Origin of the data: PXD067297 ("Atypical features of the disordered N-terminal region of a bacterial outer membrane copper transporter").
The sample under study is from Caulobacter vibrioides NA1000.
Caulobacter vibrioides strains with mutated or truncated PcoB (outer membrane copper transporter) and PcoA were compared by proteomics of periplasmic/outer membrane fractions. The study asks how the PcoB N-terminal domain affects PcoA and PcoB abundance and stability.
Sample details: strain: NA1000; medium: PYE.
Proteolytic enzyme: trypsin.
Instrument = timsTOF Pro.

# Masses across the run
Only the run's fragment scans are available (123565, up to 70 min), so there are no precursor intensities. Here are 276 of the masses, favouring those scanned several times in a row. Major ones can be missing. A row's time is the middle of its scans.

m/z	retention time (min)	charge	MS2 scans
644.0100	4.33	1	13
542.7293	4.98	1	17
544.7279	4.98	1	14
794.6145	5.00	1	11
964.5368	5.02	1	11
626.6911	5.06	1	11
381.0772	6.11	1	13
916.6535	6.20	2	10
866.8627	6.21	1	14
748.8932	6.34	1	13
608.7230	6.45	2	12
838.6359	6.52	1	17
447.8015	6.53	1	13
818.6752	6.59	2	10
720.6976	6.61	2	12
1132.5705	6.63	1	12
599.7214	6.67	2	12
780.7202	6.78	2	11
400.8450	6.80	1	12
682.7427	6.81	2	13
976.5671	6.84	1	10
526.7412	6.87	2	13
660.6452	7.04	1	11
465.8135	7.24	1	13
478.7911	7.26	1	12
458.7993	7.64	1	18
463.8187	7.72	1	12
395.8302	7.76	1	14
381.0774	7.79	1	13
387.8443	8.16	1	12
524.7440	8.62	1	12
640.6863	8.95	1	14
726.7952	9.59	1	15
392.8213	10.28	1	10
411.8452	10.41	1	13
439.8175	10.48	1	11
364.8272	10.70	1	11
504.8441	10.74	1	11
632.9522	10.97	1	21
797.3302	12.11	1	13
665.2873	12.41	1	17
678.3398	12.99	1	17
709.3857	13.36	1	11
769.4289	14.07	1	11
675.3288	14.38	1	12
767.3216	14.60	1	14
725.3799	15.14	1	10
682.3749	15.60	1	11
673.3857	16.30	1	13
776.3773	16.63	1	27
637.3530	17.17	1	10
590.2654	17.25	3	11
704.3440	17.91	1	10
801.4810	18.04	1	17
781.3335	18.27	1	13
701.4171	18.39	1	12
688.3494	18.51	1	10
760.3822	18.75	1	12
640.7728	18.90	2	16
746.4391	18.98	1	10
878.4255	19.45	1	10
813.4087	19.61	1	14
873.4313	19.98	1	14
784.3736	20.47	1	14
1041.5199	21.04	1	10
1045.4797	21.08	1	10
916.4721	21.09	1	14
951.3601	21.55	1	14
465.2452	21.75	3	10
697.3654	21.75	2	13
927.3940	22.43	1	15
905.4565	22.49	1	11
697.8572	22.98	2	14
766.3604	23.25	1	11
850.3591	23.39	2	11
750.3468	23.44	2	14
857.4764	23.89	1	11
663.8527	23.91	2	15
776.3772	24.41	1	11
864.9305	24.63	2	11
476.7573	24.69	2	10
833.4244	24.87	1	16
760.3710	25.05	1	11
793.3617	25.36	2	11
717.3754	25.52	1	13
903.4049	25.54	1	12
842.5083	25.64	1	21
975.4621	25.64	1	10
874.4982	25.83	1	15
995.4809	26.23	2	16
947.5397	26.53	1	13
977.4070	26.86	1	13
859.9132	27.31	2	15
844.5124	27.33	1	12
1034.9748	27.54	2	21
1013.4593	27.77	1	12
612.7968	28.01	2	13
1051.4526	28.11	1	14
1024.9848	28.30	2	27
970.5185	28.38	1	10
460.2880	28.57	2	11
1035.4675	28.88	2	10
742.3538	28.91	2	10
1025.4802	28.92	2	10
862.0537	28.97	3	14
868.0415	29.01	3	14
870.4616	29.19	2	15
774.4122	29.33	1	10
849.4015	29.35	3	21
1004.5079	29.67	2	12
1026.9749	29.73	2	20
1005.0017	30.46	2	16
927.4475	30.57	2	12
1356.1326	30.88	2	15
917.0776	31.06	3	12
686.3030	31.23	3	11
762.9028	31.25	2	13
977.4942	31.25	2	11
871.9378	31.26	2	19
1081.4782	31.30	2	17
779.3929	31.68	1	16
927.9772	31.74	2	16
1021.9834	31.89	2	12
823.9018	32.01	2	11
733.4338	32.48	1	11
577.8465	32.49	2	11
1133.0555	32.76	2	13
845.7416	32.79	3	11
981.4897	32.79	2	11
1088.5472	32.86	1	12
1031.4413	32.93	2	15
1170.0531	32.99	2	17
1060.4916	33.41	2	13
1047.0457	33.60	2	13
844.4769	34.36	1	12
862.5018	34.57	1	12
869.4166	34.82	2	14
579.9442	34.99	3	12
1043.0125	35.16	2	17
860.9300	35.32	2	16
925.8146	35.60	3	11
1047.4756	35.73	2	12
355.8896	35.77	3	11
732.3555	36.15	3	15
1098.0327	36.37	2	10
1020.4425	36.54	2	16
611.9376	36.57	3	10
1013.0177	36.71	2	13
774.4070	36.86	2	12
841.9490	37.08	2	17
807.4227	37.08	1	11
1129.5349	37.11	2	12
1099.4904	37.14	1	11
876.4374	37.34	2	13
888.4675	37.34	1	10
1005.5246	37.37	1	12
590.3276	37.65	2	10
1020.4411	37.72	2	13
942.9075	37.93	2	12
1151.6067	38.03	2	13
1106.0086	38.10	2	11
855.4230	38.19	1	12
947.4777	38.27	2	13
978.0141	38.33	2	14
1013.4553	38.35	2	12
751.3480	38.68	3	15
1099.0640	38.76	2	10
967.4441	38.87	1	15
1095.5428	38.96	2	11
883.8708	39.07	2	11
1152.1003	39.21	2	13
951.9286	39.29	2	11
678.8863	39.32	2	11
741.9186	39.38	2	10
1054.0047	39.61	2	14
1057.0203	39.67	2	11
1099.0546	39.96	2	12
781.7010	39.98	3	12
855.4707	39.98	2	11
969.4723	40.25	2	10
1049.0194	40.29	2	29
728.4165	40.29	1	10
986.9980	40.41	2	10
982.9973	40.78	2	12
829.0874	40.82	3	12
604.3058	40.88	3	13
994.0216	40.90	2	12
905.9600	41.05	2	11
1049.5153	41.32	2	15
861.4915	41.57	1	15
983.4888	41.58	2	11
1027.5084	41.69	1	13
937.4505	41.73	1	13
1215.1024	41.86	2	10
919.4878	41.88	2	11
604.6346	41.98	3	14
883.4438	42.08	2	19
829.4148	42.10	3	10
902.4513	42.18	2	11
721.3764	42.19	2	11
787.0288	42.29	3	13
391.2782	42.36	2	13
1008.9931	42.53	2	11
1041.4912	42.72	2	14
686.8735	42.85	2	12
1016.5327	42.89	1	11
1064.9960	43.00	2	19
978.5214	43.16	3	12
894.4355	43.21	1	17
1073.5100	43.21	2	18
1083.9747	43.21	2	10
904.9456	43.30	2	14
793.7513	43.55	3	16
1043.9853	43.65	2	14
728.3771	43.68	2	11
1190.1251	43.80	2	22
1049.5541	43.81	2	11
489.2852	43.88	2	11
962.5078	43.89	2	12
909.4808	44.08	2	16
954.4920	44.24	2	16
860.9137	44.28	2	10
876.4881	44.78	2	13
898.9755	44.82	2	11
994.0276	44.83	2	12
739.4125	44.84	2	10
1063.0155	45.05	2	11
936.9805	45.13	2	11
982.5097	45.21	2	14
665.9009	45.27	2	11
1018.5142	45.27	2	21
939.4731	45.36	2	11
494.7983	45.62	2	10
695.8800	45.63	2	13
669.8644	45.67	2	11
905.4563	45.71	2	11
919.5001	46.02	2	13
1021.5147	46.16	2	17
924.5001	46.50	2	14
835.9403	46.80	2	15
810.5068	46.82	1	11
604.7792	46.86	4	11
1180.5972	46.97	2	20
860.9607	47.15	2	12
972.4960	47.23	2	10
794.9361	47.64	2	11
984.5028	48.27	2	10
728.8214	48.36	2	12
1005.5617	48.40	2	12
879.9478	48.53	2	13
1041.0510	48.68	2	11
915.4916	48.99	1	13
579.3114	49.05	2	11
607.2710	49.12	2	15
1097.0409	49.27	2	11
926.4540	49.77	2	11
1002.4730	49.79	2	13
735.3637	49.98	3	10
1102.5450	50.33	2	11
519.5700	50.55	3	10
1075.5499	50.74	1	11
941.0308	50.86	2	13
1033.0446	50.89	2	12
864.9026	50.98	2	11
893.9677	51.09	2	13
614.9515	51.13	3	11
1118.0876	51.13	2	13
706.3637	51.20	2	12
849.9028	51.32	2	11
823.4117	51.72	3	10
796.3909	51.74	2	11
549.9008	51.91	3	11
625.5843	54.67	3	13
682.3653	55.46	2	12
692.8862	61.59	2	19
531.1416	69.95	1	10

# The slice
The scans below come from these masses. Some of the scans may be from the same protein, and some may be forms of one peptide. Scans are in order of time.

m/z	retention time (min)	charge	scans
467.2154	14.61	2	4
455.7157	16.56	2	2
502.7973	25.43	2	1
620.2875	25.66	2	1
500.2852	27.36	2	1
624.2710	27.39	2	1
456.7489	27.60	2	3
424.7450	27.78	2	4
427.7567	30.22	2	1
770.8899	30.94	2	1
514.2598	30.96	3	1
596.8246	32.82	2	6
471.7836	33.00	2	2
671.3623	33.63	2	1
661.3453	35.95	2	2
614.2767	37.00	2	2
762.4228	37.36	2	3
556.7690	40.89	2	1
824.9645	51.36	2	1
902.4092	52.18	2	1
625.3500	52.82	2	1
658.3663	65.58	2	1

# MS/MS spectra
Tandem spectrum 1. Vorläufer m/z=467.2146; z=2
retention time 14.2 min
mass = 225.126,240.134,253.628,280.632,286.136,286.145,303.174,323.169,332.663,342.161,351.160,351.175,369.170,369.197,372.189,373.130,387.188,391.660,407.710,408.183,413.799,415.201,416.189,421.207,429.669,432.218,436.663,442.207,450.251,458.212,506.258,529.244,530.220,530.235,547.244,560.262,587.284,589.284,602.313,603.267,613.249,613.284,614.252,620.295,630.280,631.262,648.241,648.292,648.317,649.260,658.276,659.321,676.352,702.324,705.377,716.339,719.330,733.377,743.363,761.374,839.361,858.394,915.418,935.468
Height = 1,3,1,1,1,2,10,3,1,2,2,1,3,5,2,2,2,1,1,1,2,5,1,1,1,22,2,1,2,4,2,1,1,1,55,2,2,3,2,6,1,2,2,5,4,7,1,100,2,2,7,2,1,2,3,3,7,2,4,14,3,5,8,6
Best hit: GDLTDEQR - 0.99
Source protein: OsmC-related redox protein (CCNA_03093, A0A0H3CDX4)
Fragment matches: b_3 (286.14); y_2-NH3 (286.15); y_2 (303.17); b_4-H2O (369.17); y_6-H2O++ (372.19); b_4 (387.19); y_3-NH3 (415.20); y_3 (432.22); precursor-H2O++ (458.21); y_4-H2O (529.24); y_4-NH3 (530.22); y_4 (547.24); b_6-H2O (613.25); y_5-H2O (630.28); b_6 (631.26); y_5 (648.29); y_6-H2O (743.36); y_6 (761.37); y_7-H2O (858.39)

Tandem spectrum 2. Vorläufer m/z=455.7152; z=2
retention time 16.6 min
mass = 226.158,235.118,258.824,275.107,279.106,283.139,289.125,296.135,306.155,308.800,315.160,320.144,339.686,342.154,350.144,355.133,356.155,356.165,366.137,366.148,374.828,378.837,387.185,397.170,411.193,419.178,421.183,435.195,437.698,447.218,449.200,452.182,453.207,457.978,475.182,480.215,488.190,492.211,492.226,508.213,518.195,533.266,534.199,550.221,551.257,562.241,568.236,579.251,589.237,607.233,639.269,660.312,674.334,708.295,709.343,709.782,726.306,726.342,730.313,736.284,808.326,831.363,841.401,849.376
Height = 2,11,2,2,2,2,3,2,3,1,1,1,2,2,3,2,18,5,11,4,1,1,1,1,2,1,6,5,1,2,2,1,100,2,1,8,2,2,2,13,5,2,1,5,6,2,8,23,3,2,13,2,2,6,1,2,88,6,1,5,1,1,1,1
Best hit: AISADLSSM[Oxidation] - 0.60
Source protein: Conserved hypothetical cytosolic protein (CCNA_01109, A0A0H3C8N6), if the peptide is right
Fragment matches: internal ISAD (387.19); y_4-H2O (435.20); y_4 (453.21); y_5-H2O (550.22); y_5 (568.24); y_6 (639.27); y_7-H2O (708.30); y_7 (726.31)

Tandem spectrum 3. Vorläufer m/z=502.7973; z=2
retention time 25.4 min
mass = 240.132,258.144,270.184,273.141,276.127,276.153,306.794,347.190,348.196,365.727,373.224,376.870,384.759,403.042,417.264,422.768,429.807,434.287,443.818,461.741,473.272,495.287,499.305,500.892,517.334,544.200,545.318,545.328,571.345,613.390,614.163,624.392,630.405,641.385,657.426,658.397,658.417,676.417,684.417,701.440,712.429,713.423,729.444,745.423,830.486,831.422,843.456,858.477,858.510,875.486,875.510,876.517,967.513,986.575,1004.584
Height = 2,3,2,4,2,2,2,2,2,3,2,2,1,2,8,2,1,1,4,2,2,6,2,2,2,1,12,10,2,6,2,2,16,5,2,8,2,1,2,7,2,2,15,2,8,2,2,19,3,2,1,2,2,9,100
Best hit: RLFQIAEK - 0.98
Source protein: OsmC-related redox protein (CCNA_03093, A0A0H3CDX4)
Fragment matches: y_2-H2O (258.14); y_2 (276.15); y_3 (347.19); b_4 (545.32); a_5 (630.41); b_5 (658.40); a_6 (701.44); b_6 (729.44); a_7 (830.49); b_7 (858.48); precursor (1004.58)

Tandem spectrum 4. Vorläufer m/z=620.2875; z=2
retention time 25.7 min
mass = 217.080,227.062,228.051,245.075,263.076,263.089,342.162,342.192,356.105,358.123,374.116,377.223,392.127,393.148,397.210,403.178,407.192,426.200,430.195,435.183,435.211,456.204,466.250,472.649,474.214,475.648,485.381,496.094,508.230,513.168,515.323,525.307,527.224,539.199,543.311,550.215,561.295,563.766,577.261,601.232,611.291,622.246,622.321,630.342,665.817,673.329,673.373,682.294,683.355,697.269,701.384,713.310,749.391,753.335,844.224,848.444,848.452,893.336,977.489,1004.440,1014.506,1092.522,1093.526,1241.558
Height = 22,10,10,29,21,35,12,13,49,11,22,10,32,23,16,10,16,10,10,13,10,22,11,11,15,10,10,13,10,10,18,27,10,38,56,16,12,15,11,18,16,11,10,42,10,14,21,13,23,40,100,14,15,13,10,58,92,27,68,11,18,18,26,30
Best hit: KVDTVSAFEDE - 0.99
Source protein: Gluconate kinase (CCNA_00968, A0A0H3C6T3)
Fragment matches: y_2-H2O (245.08); y_2 (263.09); b_7-H2O++ (342.19); y_3-H2O (374.12); y_3 (392.13); a_5 (515.32); b_5-H2O (525.31); y_4 (539.20); b_5 (543.31); precursor-H2O++ (611.29); b_6 (630.34); y_6 (697.27); b_7 (701.38); b_8 (848.45); b_9 (977.49); b_10 (1092.52)

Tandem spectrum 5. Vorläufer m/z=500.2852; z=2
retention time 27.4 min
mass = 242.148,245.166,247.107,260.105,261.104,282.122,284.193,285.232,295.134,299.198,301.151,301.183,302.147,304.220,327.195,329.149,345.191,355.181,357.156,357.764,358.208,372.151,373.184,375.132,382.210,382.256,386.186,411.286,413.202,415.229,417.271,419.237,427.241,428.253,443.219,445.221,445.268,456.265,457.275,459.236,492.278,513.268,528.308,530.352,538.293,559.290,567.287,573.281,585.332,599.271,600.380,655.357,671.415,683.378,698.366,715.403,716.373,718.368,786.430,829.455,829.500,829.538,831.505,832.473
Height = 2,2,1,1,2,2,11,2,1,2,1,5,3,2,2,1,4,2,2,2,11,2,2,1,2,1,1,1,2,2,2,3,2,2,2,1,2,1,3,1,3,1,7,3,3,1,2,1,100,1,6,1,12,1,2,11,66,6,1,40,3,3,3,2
Best hit: AVLMGAVGGPK - 0.99
Source protein: 3-isopropylmalate dehydrogenase (leuB, Q9ABN3)
Fragment matches: internal MGA (260.11); b_3 (284.19); y_3 (301.18); y_4 (358.21); y_9++ (415.23); y_5 (457.28); y_6 (528.31); y_7 (585.33); y_8 (716.37); y_9 (829.46)

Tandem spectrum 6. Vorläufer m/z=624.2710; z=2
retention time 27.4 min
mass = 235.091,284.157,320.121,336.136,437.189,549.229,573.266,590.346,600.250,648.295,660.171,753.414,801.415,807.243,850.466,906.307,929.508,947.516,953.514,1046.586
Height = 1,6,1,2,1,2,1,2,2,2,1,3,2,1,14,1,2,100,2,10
Best hit: GFDTQVYTTSE - 0.90
Source protein: 3-isopropylmalate dehydrogenase (leuB, Q9ABN3)
Fragment matches: y_2 (235.09); b_3 (320.12); y_3 (336.14); y_4 (437.19); b_5 (549.23); y_5 (600.25); b_6 (648.30)

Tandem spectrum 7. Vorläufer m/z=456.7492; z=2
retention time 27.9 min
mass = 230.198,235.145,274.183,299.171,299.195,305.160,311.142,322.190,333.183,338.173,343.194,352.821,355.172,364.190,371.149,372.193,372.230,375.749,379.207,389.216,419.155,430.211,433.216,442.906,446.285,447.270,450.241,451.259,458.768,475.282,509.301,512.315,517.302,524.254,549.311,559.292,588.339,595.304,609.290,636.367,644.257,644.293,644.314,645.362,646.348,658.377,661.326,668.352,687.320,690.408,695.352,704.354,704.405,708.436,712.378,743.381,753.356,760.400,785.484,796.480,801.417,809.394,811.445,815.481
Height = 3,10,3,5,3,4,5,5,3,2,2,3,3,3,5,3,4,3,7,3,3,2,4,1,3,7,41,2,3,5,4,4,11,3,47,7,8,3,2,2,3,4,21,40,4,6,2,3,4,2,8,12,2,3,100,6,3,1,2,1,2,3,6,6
Best hit: LSYVQFR - 0.90
Source protein: Lipoprotein (B7Z12_04350, A0A258DBU2)
Fragment matches: y_2-NH3 (305.16); y_2 (322.19); b_3 (364.19); y_3-NH3 (433.22); y_3 (450.24); y_4 (549.31); y_5-NH3 (695.35); y_5 (712.38)

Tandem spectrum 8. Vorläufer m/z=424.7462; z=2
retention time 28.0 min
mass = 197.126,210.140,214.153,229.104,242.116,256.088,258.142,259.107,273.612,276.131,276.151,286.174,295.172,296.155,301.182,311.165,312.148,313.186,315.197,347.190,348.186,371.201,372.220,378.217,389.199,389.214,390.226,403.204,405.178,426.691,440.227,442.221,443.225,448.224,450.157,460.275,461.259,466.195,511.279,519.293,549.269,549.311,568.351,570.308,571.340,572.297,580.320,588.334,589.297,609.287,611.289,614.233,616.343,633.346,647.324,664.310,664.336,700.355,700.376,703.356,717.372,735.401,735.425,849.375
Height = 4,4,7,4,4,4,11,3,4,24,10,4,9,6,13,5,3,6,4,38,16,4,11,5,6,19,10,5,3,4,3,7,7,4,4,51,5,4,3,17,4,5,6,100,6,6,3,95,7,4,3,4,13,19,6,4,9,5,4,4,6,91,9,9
Compared with scan 3, this peptide measures about 156.10 Da lighter. Shared peaks include scan 3's y_2 and y_3. Moved by the same mass: that scan's b_4 to 389.21 (b_3 here).
Best hit: LFQIAEK - 0.95
Source protein: OsmC-related redox protein (CCNA_03093, A0A0H3CDX4)
Fragment matches: y_2-H2O (258.14); internal FQ (276.13); y_2 (276.15); internal QIA (313.19); y_3 (347.19); b_3-H2O (371.20); b_3 (389.21); y_4 (460.28); y_5 (588.33); y_6 (735.40)

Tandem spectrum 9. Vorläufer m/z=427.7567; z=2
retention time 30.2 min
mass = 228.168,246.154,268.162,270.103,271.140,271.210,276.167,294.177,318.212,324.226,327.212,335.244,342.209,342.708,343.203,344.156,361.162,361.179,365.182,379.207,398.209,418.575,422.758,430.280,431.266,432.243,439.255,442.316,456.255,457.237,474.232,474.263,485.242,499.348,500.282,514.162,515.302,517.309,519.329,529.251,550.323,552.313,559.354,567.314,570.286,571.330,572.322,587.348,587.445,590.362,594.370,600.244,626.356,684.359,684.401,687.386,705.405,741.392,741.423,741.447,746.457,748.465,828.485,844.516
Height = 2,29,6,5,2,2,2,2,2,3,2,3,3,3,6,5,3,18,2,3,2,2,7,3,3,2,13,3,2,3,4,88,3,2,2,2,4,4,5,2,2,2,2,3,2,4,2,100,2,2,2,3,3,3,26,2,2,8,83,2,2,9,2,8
Best hit: LGPLLDAR - 0.99
Source protein: Gluconate kinase (CCNA_00968, A0A0H3C6T3)
Fragment matches: y_2 (246.15); b_3 (268.16); y_5++ (294.18); internal PLL (324.23); y_6++ (342.71); y_3-NH3 (344.16); y_3 (361.18); internal PLLD (439.26); y_4-H2O (456.26); y_4-NH3 (457.24); y_4 (474.26); y_5 (587.35); y_6 (684.40); y_7 (741.42)

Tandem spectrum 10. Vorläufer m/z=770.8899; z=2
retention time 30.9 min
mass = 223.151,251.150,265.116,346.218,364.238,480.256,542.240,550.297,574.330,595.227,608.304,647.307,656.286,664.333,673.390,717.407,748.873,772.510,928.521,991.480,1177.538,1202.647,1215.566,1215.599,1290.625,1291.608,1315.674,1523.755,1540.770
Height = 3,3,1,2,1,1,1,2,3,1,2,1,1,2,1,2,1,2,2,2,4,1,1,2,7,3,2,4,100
Best hit: HILADNC[Carbamidomethyl]AMQLVR - 0.90
Source protein: 3-isopropylmalate dehydrogenase (leuB, Q9ABN3)
Fragment matches: a_2 (223.15); b_2 (251.15); b_3 (364.24); b_5 (550.30); b_6-NH3 (647.31); b_6 (664.33); y_6 (717.41); y_8 (991.48); y_10 (1177.54); y_11 (1290.63); precursor (1540.77)

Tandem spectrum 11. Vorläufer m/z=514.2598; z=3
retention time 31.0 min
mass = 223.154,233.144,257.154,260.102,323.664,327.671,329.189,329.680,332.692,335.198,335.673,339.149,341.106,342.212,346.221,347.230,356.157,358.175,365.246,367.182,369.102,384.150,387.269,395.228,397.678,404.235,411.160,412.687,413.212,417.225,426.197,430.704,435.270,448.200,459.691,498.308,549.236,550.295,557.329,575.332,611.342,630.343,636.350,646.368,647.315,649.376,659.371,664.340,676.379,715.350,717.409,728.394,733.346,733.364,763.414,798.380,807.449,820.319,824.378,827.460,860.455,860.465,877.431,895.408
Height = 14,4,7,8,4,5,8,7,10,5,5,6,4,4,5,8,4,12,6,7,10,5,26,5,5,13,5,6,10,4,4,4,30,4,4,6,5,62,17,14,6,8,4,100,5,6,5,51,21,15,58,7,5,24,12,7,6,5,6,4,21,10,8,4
Same neutral mass as scan 10, in a different charge state and at about the same time. Recurring here: that scan's b_5, b_6 and y_6.
Best hit: HILADNC[Carbamidomethyl]AMQLVR - 0.99
Source protein: 3-isopropylmalate dehydrogenase (leuB, Q9ABN3)
Fragment matches: a_2 (223.15); b_2-H2O (233.14); b_6-H2O++ (323.66); b_3-H2O (346.22); y_3 (387.27); b_7++ (412.69); y_7-NH3++ (430.70); b_4 (435.27); b_8++ (448.20); y_4-NH3 (498.31); b_5 (550.30); y_5 (646.37); b_6-NH3 (647.32); b_6 (664.34); y_6 (717.41); b_7 (824.38); y_7 (877.43); b_8 (895.41)

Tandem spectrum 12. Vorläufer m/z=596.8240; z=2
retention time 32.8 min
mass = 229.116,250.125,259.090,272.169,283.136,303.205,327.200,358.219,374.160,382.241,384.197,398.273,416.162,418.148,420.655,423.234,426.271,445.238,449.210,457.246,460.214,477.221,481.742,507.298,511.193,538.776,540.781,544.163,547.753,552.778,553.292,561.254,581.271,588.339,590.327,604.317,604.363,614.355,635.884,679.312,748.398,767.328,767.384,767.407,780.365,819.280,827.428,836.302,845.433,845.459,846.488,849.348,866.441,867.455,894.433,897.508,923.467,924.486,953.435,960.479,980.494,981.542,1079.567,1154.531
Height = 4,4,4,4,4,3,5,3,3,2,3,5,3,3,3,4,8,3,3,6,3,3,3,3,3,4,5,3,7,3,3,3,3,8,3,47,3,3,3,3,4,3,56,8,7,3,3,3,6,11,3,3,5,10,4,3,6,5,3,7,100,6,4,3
Best hit: LVGGVYFGQPR - 0.99
Source protein: 3-isopropylmalate dehydrogenase (leuB, Q9ABN3)
Fragment matches: y_2 (272.17); internal GQP (283.14); b_4 (327.20); y_6++ (384.20); a_5 (398.27); b_5 (426.27); y_4 (457.25); y_5 (604.32); y_6 (767.38); y_7 (866.44); y_8 (923.47); y_9 (980.49); y_10 (1079.57)

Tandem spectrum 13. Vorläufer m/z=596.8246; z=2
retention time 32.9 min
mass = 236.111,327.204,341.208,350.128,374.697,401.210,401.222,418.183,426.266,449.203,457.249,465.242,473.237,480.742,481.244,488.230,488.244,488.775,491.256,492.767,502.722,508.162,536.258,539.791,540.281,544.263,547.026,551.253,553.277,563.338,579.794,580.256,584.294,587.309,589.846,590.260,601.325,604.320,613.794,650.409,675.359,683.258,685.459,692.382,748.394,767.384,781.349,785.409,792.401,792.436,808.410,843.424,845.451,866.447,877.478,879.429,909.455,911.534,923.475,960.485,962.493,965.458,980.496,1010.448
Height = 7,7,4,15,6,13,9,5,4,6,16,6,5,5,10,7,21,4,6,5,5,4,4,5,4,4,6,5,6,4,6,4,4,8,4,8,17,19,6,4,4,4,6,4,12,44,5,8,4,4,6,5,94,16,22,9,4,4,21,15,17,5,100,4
Same precursor as scan 12 and at about the same time. The peaks in common include that scan's b_4, b_5, y_4, y_5, y_6, y_7, y_8 and y_9.
Best hit: LVGGVYFGQPR - 0.99
Source protein: 3-isopropylmalate dehydrogenase (leuB, Q9ABN3)
Fragment matches: b_4 (327.20); b_5 (426.27); y_4 (457.25); y_10++ (540.28); y_5 (604.32); y_6 (767.38); y_7 (866.45); y_8 (923.48); y_9 (980.50)

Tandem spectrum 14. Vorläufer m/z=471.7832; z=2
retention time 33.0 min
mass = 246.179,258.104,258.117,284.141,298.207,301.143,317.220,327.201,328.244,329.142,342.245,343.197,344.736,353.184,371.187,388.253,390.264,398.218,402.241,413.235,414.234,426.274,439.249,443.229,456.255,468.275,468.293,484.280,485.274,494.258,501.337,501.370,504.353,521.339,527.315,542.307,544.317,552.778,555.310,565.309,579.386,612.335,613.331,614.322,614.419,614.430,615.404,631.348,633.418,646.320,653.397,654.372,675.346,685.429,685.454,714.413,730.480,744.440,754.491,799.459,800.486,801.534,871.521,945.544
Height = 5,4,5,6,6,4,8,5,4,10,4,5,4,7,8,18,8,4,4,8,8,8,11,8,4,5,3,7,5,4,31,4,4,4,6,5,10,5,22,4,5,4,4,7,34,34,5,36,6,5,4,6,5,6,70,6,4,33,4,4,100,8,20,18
Best hit: AADALLAAVK - 0.99
Source protein: 3-isopropylmalate dehydrogenase (leuB, Q9ABN3)
Fragment matches: y_2 (246.18); b_3 (258.10); y_3 (317.22); b_4 (329.14); internal ADAL (371.19); y_4 (388.25); internal DALL (413.24); y_5 (501.34); a_6 (527.32); b_6 (555.31); y_6 (614.42); y_7 (685.45); y_8 (800.49); y_9 (871.52)

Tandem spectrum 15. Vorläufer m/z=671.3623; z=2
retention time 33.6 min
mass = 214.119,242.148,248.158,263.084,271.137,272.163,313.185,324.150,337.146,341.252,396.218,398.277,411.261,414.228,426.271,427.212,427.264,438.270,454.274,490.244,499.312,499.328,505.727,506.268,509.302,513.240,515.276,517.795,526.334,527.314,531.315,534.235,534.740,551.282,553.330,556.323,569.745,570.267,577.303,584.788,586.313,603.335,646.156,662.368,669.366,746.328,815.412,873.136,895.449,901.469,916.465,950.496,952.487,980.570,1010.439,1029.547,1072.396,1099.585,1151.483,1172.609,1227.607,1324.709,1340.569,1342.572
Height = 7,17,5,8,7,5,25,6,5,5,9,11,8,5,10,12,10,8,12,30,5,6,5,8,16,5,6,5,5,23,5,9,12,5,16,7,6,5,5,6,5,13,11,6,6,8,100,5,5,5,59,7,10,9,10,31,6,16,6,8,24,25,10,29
Best hit: VAAALTPDLKVDE - 0.99
Source protein: 3-isopropylmalate dehydrogenase (leuB, Q9ABN3)
Fragment matches: internal AAA (214.12); b_3 (242.15); y_2 (263.08); b_4 (313.19); internal LKV (341.25); a_5 (398.28); b_5 (426.27); y_4 (490.24); y_9-H2O++ (506.27); b_6-H2O (509.30); y_9++ (515.28); b_6 (527.31); b_11-H2O++ (531.32); internal PDLKV (553.33); y_11-H2O++ (577.30); y_11++ (586.31); y_5 (603.34); precursor-H2O++ (662.37); y_7 (815.41); y_8 (916.47); b_10 (980.57); y_9 (1029.55)

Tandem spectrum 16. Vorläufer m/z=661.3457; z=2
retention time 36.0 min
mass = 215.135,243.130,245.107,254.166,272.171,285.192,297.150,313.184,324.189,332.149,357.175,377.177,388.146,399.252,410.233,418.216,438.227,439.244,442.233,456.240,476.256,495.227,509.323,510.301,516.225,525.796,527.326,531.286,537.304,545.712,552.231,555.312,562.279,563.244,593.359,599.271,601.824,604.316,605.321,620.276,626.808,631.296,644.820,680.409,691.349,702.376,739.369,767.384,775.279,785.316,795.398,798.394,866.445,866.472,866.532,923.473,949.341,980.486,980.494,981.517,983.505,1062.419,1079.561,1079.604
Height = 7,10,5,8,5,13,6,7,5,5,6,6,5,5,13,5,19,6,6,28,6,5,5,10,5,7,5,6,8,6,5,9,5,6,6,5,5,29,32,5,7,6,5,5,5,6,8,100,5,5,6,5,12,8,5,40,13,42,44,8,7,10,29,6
Against scan 13, this peptide measures about 129.04 Da heavier. The peaks in common include scan 13's y_5, y_6, y_7, y_8 and y_9. Moved by the same mass: scan 13's b_4 to 456.24 (b_5 here), b_5 to 555.31 (b_6 here).
Best hit: ELVGGVYFGQPR - 0.99
Source protein: 3-isopropylmalate dehydrogenase (leuB, Q9ABN3)
Fragment matches: b_2 (243.13); y_2 (272.17); internal VGGV (313.18); b_3-H2O (324.19); b_5-H2O (438.23); b_5 (456.24); b_6-H2O (537.30); b_6 (555.31); y_5 (604.32); y_6 (767.38); y_7 (866.45); y_8 (923.47); y_9 (980.49); y_10 (1079.56)

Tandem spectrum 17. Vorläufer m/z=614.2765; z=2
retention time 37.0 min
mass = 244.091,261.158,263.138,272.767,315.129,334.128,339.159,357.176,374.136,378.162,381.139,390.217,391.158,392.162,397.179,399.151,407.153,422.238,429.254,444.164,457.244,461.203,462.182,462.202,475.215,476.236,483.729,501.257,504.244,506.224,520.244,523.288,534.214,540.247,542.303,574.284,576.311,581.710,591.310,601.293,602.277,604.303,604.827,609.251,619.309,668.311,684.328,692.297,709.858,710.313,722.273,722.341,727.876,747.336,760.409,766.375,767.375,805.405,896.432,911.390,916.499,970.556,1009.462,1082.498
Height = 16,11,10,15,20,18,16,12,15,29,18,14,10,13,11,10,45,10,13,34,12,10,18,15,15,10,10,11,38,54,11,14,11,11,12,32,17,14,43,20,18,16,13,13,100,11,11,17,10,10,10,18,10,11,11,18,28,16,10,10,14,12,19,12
Best hit: VYDQLFQDAE - 0.99
Source protein: Gluconate kinase (CCNA_00968, A0A0H3C6T3)
Fragment matches: b_2 (263.14); internal QDA (315.13); y_3 (334.13); internal DQL (357.18); b_3 (378.16); internal FQD (391.16); internal YDQ (407.15); y_4 (462.18); internal DQLF (504.24); b_4 (506.22); internal YDQL (520.24); a_5 (591.31); b_5-H2O (601.29); b_5-NH3 (602.28); y_5 (609.25); b_5 (619.31); y_6 (722.34); b_6 (766.38); b_8 (1009.46)

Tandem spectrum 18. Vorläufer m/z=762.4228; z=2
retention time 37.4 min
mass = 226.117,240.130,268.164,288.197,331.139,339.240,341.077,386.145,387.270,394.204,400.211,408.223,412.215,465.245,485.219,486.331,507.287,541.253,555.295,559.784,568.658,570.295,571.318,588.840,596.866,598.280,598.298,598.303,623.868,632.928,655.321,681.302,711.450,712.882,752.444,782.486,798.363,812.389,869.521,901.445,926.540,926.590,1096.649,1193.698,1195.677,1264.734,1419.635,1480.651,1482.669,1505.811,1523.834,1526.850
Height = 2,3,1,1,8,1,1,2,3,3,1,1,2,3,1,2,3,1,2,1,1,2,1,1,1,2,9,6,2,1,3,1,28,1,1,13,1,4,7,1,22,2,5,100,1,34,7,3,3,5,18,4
Best hit: VC[Carbamidomethyl]APGLGSAPGAVVLR - 0.99
Source protein: Gluconate kinase (CCNA_00968, A0A0H3C6T3)
Fragment matches: internal APG (226.12); internal PGL (268.16); b_3 (331.14); internal C[Carbamidomethyl]APG (386.15); y_3 (387.27); internal PGLGS (412.22); b_5 (485.22); y_4 (486.33); y_13-NH3++ (588.84); b_6 (598.30); y_14-H2O++ (623.87); b_7 (655.32); y_7 (711.45); y_15++ (712.88); y_8 (782.49); y_9 (869.52); y_10 (926.54); y_12 (1096.65); y_13 (1193.70); y_14 (1264.73); precursor (1523.83)

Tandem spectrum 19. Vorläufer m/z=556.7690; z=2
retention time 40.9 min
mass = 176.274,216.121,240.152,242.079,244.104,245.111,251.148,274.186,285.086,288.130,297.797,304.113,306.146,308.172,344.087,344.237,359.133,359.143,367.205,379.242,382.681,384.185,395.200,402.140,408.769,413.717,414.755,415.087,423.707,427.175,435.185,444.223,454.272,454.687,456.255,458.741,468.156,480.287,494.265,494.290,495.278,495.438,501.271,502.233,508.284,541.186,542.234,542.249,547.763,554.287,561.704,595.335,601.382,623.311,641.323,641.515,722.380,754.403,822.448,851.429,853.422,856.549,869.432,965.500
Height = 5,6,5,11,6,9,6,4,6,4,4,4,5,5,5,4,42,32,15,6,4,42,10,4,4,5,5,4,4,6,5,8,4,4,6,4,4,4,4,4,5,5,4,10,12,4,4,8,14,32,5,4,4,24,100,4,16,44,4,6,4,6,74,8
Best hit: GWDISGLHVE - 0.99
Source protein: OsmC-related redox protein (CCNA_03093, A0A0H3CDX4)
Fragment matches: b_2 (244.10); internal LH (251.15); internal GLH (308.17); b_3 (359.13); y_3 (384.19); internal SGLH (395.20); precursor-H2O++ (547.76); y_5 (554.29); y_6-H2O (623.31); y_6 (641.32); y_7 (754.40); y_8-H2O (851.43); y_8 (869.43)

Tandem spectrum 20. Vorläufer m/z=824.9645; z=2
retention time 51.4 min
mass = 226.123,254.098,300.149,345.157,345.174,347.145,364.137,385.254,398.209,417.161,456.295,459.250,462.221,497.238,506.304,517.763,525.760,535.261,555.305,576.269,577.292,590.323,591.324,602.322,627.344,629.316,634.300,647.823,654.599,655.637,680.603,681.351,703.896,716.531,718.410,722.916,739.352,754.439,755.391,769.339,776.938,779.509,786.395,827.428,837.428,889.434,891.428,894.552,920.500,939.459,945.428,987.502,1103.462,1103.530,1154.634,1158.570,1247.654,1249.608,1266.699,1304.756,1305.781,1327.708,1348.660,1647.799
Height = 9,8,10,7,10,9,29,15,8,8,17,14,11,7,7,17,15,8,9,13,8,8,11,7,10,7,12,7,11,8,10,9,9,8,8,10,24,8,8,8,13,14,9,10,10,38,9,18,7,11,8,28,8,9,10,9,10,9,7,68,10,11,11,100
Best hit: AATTPLAEDPLLAPLR - 0.90
Source protein: Conserved hypothetical cytosolic protein (CCNA_01109, A0A0H3C8N6)
Fragment matches: b_3-H2O (226.12); b_4 (345.17); y_3 (385.25); y_4 (456.30); b_6 (555.31); b_8 (755.39); y_7 (779.51); y_8 (894.55); y_12 (1304.76)

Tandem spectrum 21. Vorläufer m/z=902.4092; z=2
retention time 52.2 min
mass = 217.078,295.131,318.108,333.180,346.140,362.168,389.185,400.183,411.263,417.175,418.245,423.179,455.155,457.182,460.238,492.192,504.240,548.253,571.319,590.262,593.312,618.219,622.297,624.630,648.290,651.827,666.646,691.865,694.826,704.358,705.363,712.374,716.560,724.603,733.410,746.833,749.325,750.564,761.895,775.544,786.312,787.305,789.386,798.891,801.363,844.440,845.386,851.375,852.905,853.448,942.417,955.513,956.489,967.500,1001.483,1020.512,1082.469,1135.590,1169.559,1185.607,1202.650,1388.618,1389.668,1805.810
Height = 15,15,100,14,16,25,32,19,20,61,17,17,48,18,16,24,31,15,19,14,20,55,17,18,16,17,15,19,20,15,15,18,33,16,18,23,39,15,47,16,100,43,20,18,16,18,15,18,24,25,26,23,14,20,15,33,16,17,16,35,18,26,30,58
Best hit: AMDVFANLRPAYC[Carbamidomethyl]FE - 0.99
Source protein: 3-isopropylmalate dehydrogenase (leuB, Q9ABN3)
Fragment matches: y_2 (295.13); b_3 (318.11); internal MDV (346.14); internal DVF (362.17); a_4 (389.19); b_4 (417.18); y_3 (455.16); y_4 (618.22); b_13-NH3++ (746.83); b_7 (749.33); y_6 (786.31); y_13++ (801.36); b_8-NH3 (845.39); y_7 (942.42); b_9-NH3 (1001.48); y_9 (1169.56)

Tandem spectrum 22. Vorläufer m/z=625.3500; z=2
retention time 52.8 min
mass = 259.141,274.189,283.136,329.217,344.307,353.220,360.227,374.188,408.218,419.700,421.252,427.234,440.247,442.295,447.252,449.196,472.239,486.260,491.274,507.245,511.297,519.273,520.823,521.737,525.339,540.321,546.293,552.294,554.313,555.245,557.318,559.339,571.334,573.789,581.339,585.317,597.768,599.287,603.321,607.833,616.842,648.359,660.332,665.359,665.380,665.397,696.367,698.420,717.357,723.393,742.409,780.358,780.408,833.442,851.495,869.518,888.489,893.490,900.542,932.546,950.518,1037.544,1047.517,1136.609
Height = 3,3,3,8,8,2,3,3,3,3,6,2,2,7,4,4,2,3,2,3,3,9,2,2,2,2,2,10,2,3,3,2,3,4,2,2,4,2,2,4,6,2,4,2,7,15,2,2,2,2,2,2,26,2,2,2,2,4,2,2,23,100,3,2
Best hit: LVSGLDIMFVR - 0.99
Source protein: 3-isopropylmalate dehydrogenase (leuB, Q9ABN3)
Fragment matches: y_2 (274.19); y_3 (421.25); y_7++ (447.25); y_9++ (519.27); y_4 (552.29); b_6 (585.32); precursor-NH3++ (616.84); y_5-NH3 (648.36); y_5 (665.38); b_7 (698.42); y_6 (780.41); y_7 (893.49); y_8 (950.52); y_9 (1037.54); y_10 (1136.61)

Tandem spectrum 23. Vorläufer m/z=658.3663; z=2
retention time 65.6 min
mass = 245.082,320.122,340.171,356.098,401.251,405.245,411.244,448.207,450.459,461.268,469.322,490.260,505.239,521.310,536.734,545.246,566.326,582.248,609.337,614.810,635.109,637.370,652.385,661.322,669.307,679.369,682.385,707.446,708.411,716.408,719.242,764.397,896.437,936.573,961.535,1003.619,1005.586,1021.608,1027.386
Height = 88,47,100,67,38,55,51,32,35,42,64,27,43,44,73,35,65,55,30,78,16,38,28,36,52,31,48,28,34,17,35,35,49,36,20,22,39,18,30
Best hit: GLANPLAAILSFE - 0.75
Source protein: 3-isopropylmalate dehydrogenase (leuB, Q9ABN3), if the peptide is right
Fragment matches: b_6 (566.33); b_7 (637.37); y_6 (679.37); b_8 (708.41); b_11 (1021.61)

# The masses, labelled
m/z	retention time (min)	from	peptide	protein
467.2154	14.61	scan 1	GDLTDEQR	OsmC-related redox protein (A0A0H3CDX4)
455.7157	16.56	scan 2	AISADLSSM[Oxidation] (uncertain)	Conserved hypothetical cytosolic protein (A0A0H3C8N6), if the peptide is right
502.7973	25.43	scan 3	RLFQIAEK	OsmC-related redox protein (A0A0H3CDX4)
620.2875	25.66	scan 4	KVDTVSAFEDE	Gluconate kinase (A0A0H3C6T3)
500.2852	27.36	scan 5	AVLMGAVGGPK	leuB
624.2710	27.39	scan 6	GFDTQVYTTSE	leuB
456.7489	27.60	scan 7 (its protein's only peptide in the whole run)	LSYVQFR	Lipoprotein (A0A258DBU2) (rests on one peptide)
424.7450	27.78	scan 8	LFQIAEK	OsmC-related redox protein (A0A0H3CDX4)
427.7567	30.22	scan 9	LGPLLDAR	Gluconate kinase (A0A0H3C6T3)
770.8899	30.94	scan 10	HILADNC[Carbamidomethyl]AMQLVR	leuB
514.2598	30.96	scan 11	HILADNC[Carbamidomethyl]AMQLVR	leuB
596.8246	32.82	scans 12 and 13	LVGGVYFGQPR	leuB
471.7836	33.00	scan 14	AADALLAAVK	leuB
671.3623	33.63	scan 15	VAAALTPDLKVDE	leuB
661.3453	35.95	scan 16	ELVGGVYFGQPR	leuB
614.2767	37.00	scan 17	VYDQLFQDAE	Gluconate kinase (A0A0H3C6T3)
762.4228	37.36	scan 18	VC[Carbamidomethyl]APGLGSAPGAVVLR	Gluconate kinase (A0A0H3C6T3)
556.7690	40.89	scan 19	GWDISGLHVE	OsmC-related redox protein (A0A0H3CDX4)
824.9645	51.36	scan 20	AATTPLAEDPLLAPLR	Conserved hypothetical cytosolic protein (A0A0H3C8N6)
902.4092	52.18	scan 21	AMDVFANLRPAYC[Carbamidomethyl]FE	leuB
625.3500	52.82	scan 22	LVSGLDIMFVR	leuB
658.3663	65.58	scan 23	GLANPLAAILSFE (uncertain)	leuB, if the peptide is right

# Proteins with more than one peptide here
- Scans 1, 3, 8 and 19: 4 peptides of OsmC-related redox protein (CCNA_03093, A0A0H3CDX4). These scans cover residues 72-81, 104-111 and 113-120 of its 140 residues.
- Scans 4, 9, 17 and 18: 4 peptides of Gluconate kinase (CCNA_00968, A0A0H3C6T3). These scans cover residues 191-198, 345-360, 390-399 and 480-490 of its 499 residues.
- Scans 5, 6, 10, 11, 12, 13, 14, 15, 16, 21 and 22: 9 peptides of 3-isopropylmalate dehydrogenase (leuB, Q9ABN3). These scans cover residues 23-35, 63-73, 93-107, 119-141, 153-163, 216-228 and 312-321 of its 350 residues. Scan 23 may belong here too.